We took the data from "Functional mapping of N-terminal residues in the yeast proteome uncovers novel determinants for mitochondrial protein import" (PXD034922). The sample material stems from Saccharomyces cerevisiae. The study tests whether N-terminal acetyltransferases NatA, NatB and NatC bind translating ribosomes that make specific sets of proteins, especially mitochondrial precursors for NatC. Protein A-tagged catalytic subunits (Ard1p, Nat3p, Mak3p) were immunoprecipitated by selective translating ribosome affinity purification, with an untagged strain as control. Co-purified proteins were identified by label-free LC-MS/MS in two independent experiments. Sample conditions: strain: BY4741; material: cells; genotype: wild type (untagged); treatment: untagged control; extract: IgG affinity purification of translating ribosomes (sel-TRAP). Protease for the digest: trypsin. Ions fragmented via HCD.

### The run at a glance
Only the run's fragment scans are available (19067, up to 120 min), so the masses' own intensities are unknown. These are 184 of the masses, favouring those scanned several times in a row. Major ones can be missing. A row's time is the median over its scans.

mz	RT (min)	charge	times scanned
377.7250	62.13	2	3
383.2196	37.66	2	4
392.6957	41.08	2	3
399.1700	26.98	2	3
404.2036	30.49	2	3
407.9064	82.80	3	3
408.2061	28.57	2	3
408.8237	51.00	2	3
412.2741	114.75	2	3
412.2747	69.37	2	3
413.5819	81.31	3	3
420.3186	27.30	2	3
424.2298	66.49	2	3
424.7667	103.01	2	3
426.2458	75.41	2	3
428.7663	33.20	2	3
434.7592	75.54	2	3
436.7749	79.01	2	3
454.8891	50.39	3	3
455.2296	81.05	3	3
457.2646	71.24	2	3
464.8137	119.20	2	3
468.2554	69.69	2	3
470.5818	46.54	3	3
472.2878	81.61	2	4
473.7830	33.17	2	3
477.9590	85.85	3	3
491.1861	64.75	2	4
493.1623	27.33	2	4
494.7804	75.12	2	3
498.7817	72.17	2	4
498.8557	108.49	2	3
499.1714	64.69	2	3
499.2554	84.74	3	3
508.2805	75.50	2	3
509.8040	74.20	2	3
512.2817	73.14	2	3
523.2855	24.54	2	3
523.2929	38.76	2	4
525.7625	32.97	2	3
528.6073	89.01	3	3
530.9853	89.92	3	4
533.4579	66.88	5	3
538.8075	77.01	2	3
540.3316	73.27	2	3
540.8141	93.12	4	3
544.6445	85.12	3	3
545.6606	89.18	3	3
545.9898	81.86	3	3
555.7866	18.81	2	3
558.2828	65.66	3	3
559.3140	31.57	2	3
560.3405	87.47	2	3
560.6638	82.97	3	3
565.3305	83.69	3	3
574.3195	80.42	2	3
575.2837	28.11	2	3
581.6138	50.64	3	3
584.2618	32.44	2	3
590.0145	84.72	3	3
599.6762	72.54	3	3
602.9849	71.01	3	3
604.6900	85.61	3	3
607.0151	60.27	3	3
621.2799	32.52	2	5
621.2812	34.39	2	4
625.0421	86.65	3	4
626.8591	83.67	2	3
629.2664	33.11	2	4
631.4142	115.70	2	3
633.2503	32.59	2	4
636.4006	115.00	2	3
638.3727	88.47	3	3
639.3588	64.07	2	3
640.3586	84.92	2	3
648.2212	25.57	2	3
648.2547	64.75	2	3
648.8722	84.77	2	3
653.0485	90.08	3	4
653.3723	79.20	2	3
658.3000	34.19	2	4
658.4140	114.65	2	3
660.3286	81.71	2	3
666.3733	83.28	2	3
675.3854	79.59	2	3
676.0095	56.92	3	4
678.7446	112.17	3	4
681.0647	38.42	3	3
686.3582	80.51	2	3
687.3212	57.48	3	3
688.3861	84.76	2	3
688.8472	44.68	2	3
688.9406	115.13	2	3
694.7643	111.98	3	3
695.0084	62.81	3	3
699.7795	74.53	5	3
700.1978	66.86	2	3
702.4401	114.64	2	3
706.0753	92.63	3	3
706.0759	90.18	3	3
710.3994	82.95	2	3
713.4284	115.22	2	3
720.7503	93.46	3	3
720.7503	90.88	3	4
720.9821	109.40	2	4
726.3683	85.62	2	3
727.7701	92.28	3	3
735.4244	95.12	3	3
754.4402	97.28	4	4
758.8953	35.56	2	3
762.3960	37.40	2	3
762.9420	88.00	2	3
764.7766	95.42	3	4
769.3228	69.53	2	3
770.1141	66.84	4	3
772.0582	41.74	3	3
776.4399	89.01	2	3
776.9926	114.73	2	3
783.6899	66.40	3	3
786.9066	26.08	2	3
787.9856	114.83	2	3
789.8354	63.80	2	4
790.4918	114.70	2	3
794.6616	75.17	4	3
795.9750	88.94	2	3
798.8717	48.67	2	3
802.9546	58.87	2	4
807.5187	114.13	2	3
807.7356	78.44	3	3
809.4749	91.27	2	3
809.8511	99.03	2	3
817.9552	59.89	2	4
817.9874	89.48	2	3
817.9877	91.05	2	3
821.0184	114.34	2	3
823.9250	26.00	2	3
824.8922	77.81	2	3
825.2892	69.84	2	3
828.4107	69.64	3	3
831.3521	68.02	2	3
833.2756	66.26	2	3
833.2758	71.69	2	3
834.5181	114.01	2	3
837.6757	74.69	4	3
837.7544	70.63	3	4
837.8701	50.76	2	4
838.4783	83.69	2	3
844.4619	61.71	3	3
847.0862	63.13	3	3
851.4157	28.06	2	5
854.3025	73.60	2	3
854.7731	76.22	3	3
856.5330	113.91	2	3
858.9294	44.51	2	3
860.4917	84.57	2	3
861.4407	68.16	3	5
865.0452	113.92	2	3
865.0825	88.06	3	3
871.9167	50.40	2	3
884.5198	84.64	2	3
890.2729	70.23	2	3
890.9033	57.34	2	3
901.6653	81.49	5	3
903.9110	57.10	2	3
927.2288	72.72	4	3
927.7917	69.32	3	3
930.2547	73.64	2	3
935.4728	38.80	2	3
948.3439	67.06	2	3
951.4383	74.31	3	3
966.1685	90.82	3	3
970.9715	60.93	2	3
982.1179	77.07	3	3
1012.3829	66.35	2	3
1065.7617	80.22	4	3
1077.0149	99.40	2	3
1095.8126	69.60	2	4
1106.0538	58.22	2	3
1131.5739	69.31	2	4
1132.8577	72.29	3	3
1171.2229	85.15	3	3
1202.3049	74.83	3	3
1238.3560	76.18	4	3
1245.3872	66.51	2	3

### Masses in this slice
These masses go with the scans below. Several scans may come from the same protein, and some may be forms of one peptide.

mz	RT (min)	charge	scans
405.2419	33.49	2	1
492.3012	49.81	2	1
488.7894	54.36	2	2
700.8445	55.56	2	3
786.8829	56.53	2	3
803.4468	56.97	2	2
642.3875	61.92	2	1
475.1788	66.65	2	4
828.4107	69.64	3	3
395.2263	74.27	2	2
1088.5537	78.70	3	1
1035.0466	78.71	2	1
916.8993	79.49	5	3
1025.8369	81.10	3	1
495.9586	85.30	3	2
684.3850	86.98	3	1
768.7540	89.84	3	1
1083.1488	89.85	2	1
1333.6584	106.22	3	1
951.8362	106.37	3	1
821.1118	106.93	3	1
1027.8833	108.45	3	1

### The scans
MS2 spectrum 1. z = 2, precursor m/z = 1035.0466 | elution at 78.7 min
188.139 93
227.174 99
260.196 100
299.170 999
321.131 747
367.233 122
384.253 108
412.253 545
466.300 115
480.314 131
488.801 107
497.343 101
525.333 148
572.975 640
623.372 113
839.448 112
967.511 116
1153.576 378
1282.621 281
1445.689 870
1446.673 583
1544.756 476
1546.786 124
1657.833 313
Marked peaks: 260.196 y2+ +LK | 623.372 y5+ +SYI | 839.448 y7+ +SE | 967.511 y8+ +Q | 1153.576 y9+ +W | 1282.621 y10+ +E | 1445.689 y11+ +Y | 1544.756 y12+ +V | 1657.833 y13+ +L | 299.170 b3+ +LGQ | 412.253 b4+ +L | 525.333 b5+ +L | 497.343 a5+ | 227.174 int LL
Candidate sequences: {"LGQLLVYEWQSESYILK": 0.99}
Source protein: Periodic tryptophan protein 2 (PWP2, P25635)

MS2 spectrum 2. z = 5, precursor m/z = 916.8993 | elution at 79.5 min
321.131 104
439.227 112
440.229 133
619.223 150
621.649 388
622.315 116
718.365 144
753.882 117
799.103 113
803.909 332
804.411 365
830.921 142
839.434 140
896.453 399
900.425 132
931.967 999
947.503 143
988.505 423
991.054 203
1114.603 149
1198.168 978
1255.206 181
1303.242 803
Marked peaks: none
Candidate sequences: unassigned

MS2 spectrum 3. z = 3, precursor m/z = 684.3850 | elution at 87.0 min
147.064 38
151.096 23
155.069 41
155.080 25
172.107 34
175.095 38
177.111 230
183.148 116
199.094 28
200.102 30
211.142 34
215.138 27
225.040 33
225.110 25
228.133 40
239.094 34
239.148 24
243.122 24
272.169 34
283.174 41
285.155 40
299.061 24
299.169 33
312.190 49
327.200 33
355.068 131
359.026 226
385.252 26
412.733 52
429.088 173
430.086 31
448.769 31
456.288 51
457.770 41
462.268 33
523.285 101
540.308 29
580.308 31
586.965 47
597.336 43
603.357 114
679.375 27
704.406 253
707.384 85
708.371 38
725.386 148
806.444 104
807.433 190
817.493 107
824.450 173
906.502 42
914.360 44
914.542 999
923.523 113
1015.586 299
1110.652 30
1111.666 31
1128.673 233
Marked peaks: none
Candidate sequences: not identified

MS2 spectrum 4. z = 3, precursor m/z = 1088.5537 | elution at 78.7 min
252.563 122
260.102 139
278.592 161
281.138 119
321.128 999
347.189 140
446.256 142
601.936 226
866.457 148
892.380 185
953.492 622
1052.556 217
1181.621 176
Marked peaks: 347.189 y3+ +AEK | 446.256 y4+ +V | 866.457 y8+ | 953.492 y9+ +S | 1052.556 y10+ +V | 260.102 b2+ +MQ
Candidate sequences: {"MQYFLSTGNLVSQSGLDLQQVSGYTVVAEK with an M+1 precursor": 0.60, "other": 0.40}
Source protein: DNA-directed RNA polymerase I subunit RPA135 (RPA135, P22138), if the peptide is right

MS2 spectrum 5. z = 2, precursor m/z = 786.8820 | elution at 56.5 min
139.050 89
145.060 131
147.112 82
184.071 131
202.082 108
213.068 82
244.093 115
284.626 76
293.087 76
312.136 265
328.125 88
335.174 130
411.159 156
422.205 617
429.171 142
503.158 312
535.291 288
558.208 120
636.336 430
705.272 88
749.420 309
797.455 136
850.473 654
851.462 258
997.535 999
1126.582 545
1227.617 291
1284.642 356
Marked peaks: none
Candidate sequences: unassigned

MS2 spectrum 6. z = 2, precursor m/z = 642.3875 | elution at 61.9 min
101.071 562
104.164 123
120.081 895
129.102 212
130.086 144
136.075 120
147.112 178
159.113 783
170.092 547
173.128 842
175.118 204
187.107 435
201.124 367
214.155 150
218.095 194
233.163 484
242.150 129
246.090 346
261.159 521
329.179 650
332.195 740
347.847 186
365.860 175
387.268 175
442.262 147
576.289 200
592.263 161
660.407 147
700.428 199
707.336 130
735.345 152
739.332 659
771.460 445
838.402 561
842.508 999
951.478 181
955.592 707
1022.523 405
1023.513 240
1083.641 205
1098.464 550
Marked peaks: none
Candidate sequences: not identified

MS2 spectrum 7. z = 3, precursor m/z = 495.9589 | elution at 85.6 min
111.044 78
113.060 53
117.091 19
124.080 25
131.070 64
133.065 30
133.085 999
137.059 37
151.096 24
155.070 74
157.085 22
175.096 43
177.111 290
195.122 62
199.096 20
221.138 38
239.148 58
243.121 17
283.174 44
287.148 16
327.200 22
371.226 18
Marked peaks: none
Candidate sequences: no peptide assigned

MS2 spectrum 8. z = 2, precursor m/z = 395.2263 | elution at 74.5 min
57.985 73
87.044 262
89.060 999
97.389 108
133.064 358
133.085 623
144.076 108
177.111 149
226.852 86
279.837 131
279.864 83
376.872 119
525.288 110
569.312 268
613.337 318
Marked peaks: none
Candidate sequences: unassigned

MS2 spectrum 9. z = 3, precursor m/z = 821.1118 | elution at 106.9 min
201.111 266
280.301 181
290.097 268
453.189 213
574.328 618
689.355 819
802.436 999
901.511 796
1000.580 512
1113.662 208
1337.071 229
Marked peaks: 574.328 y5+ | 689.355 y6+ +D | 802.436 y7+ +I | 901.511 y8+ +V | 1000.580 y9+ +V | 1113.662 y10+ +I | 290.097 b3+ +SSD
Candidate sequences: {"SSDLFALALDDLSIVVIDAVTQR": 0.90}
Source protein: U3 small nucleolar RNA-associated protein 21 (UTP21, Q06078)

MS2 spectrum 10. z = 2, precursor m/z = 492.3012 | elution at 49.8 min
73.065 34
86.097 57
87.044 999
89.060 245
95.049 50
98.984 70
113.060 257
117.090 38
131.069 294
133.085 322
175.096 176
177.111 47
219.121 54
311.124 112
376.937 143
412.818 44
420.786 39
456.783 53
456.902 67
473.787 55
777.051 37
Marked peaks: none
Candidate sequences: unknown

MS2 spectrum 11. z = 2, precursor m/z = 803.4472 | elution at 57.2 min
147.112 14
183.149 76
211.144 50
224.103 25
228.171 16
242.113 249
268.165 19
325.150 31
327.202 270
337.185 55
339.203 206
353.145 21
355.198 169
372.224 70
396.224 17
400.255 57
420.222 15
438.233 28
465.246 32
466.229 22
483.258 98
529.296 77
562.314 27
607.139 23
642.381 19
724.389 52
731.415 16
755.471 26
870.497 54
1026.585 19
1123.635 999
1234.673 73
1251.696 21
Marked peaks: none
Candidate sequences: unassigned

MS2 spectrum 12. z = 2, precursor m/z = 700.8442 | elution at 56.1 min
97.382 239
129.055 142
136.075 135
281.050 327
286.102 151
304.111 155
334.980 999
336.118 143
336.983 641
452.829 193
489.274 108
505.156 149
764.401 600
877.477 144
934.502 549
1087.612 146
Marked peaks: none
Candidate sequences: not identified

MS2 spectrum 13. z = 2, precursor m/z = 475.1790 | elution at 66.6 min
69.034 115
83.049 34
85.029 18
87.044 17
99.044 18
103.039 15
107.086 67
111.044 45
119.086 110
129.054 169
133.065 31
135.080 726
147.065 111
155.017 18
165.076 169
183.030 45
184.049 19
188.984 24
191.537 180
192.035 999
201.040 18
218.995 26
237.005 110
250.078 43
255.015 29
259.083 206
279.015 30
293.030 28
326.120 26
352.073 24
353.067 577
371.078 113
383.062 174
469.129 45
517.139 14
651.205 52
Marked peaks: none
Candidate sequences: none found

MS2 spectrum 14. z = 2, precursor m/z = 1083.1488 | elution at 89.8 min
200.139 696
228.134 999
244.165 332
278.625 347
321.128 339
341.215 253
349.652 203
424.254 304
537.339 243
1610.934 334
Marked peaks: 244.165 y2+ +PK | 1610.934 y15+ | 228.134 b2+ +NI | 341.215 b3+ +I | 424.254 b4-H2O+ | 537.339 b5-H2O+ | 200.139 a2+
Candidate sequences: {"NIITINNTATLLITQIIAPK": 0.60, "other": 0.40}
Source protein: Very-long-chain 3-oxoacyl-CoA reductase (IFA38, P38286), if the peptide is right

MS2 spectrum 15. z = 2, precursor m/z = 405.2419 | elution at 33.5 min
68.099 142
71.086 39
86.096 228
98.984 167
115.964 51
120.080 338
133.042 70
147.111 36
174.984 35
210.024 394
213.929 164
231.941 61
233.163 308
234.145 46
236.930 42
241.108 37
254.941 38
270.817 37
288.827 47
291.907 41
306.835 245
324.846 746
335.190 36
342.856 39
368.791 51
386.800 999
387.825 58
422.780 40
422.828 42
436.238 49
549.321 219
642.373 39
Marked peaks: 147.111 y1+ +K | 234.145 y2+ +S | 335.190 y3+ +T | 436.238 y4+ +T | 549.321 y5+ +L | 233.163 a2+ | 86.096 immonium L/I | 120.080 immonium F
Candidate sequences: {"FILTTSK": 0.98}
Source protein: Periodic tryptophan protein 2 (PWP2, P25635)

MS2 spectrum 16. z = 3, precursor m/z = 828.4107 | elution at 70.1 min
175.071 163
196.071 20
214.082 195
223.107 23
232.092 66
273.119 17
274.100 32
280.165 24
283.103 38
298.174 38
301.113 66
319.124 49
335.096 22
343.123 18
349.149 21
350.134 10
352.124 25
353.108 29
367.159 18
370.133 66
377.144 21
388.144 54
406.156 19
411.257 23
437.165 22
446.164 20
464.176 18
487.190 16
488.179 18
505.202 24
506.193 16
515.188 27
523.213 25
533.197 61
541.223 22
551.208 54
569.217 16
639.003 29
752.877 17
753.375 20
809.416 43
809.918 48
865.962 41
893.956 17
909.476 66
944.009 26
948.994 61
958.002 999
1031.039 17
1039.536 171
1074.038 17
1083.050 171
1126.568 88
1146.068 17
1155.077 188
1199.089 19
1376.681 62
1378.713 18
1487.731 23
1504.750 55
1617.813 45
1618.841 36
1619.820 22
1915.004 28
Marked peaks: 1039.536 y19++ | 1083.050 y20++ +S | 1126.568 y21++ +S | 175.071 b2+ +SS | 232.092 b3+ +G | 319.124 b4+ +S | 406.156 b5+ +S | 1074.038 y20-H2O++ | 214.082 b3-H2O+ | 301.113 b4-H2O+ | 388.144 b5-H2O+ | 349.149 int FSN
Candidate sequences: {"SSGSSNIPQSPSVRSTSSFSNLTR": 0.60, "other": 0.40}
Source protein: Kinesin-like protein KIP2 (KIP2, P28743), if the peptide is right

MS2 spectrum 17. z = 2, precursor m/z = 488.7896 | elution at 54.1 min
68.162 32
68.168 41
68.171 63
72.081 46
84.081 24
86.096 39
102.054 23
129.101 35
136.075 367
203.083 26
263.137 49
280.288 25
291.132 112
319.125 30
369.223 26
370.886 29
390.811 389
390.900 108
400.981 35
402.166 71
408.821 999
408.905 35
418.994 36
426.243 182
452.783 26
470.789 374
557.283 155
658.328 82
Marked peaks: none
Candidate sequences: no peptide assigned

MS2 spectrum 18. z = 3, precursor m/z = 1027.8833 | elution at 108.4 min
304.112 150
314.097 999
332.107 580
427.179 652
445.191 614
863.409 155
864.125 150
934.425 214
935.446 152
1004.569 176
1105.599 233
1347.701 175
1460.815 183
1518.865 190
Marked peaks: 1105.599 y10+ | 1460.815 y13+ +LEI | 332.107 b3+ +(+42.01)-SDS | 445.191 b4+ +I | 863.409 b8+ | 314.097 b3-H2O+ | 427.179 b4-H2O+ | 304.112 a3+
Candidate sequences: {"(+42.01)-SDSIISFAAFILADAGLEITSDNLLTITK": 0.60, "other": 0.40}
Source protein: Large ribosomal subunit protein P1B (RPP1B, P10622), if the peptide is right

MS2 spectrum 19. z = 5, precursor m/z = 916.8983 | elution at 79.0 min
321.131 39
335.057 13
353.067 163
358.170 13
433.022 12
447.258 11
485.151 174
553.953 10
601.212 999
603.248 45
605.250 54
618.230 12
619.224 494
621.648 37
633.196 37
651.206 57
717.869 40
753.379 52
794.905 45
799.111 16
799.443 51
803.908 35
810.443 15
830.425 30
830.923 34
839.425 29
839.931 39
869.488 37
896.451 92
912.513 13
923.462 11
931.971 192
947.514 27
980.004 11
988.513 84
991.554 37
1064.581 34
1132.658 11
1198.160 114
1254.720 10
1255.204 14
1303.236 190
Marked peaks: none
Candidate sequences: unknown

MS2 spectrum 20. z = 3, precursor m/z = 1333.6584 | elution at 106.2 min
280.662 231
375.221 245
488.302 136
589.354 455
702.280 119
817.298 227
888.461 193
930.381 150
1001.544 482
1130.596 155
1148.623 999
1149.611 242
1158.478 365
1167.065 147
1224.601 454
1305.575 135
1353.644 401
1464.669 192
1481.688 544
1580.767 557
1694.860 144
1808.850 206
Marked peaks: 375.221 y3+ +IDK | 488.302 y4+ +I | 589.354 y5+ +T | 1224.601 y10+ | 1353.644 y11+ +E | 1481.688 y12+ +Q | 1580.767 y13+ +V | 1808.850 y15+ +DI | 888.461 b8+ | 1001.544 b9+ +L | 1148.623 b10+ +F | 1464.669 y12-NH3+ | 1130.596 b10-H2O+
Candidate sequences: {"SKIDTLTELFPDWTSDDLIDIVQEYDDLETIIDK": 0.90}
Source protein: RNA polymerase II degradation factor 1 (DEF1, P35732)

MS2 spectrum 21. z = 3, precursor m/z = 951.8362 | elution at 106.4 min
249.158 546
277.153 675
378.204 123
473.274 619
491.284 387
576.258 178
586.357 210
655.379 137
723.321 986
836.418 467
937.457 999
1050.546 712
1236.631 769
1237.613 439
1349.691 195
Marked peaks: 576.258 y5+ | 723.321 y6+ +F | 836.418 y7+ +L | 937.457 y8+ +T | 1050.546 y9+ +L | 1236.631 y10+ +W | 1349.691 y11+ +L | 277.153 b2+ +YI | 491.284 b4+ +LT | 473.274 b4-H2O+ | 586.357 b5-H2O+ | 249.158 a2+
Candidate sequences: {"YILTISIIDETNQLWLTLFDDQAK": 0.90}
Source protein: Replication factor A protein 1 (RFA1, P22336)

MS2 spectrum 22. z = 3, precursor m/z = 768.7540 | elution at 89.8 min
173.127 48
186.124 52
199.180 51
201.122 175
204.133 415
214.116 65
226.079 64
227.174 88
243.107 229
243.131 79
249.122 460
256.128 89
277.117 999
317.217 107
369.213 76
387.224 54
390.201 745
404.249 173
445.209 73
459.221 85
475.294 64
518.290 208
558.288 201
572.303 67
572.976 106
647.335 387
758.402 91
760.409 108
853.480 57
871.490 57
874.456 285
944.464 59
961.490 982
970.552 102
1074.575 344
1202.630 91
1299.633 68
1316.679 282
Marked peaks: 204.133 y2+ +GK | 317.217 y3+ +I | 404.249 y4+ +S | 518.290 y5+ +N | 647.335 y6+ +E | 760.409 y7+ +I | 874.456 y8+ +N | 961.490 y9+ +S | 1074.575 y10+ +L | 1202.630 y11+ +Q | 1316.679 y12+ +N | 277.117 b2+ +FE | 390.201 b3+ +L | 186.124 y2-H2O+ | 387.224 y4-NH3+ | 944.464 y9-NH3+ | 572.303 b5-H2O+ | 758.402 b7-H2O+ | 871.490 b8-H2O+ | 970.552 b9-H2O+ | 249.122 a2+ | 173.127 int IS-CO | 199.180 int LI-CO | 201.122 int IS | 214.116 int VN | 227.174 int LI | 243.107 int NQ | 243.131 int EL
Candidate sequences: {"FELISVSLVNQLSNIENSIGK": 0.99}
Source protein: U3 small nucleolar RNA-associated protein 10 (UTP10, P42945)

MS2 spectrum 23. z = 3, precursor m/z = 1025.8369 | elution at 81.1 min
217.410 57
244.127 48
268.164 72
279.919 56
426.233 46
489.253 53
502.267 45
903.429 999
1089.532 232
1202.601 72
Marked peaks: 489.253 y3+ +WQR | 903.429 y7+ | 1089.532 y9+ +SV | 1202.601 y10+ +L | 244.127 int N(+0.98)K | 268.164 int PAV
Candidate sequences: {"TTPAVLDSDGSYFLYN(+0.98)KLSVPTSEWQR": 0.55, "other": 0.45}

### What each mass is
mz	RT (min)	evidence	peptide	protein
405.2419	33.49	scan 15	FILTTSK	PWP2
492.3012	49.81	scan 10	unassigned	-
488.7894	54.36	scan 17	unassigned	-
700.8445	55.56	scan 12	unassigned	-
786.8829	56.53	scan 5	unassigned	-
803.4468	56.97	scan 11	unassigned	-
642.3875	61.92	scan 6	unassigned	-
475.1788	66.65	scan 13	unassigned	-
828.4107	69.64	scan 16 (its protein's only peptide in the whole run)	SSGSSNIPQSPSVRSTSSFSNLTR (uncertain)	KIP2, if the peptide is right (rests on one peptide)
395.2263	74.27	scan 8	unassigned	-
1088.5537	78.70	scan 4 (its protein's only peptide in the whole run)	MQYFLSTGNLVSQSGLDLQQVSGYTVVAEK with an M+1 precursor (uncertain)	RPA135, if the peptide is right (rests on one peptide)
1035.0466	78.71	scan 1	LGQLLVYEWQSESYILK	PWP2
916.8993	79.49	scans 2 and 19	unassigned	-
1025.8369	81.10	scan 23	TTPAVLDSDGSYFLYN(+0.98)KLSVPTSEWQR (uncertain)	-
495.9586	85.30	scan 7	unassigned	-
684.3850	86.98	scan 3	unassigned	-
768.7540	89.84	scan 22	FELISVSLVNQLSNIENSIGK	UTP10
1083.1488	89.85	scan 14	NIITINNTATLLITQIIAPK (uncertain)	IFA38, if the peptide is right
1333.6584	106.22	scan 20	SKIDTLTELFPDWTSDDLIDIVQEYDDLETIIDK	DEF1
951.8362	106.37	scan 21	YILTISIIDETNQLWLTLFDDQAK	RFA1
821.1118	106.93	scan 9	SSDLFALALDDLSIVVIDAVTQR	UTP21
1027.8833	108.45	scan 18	(+42.01)-SDSIISFAAFILADAGLEITSDNLLTITK (uncertain)	RPP1B, if the peptide is right

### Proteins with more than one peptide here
- Scans 1 and 15: 2 peptides of Periodic tryptophan protein 2 (PWP2, P25635). These scans cover residues 160-166 and 324-340 of its 923 residues.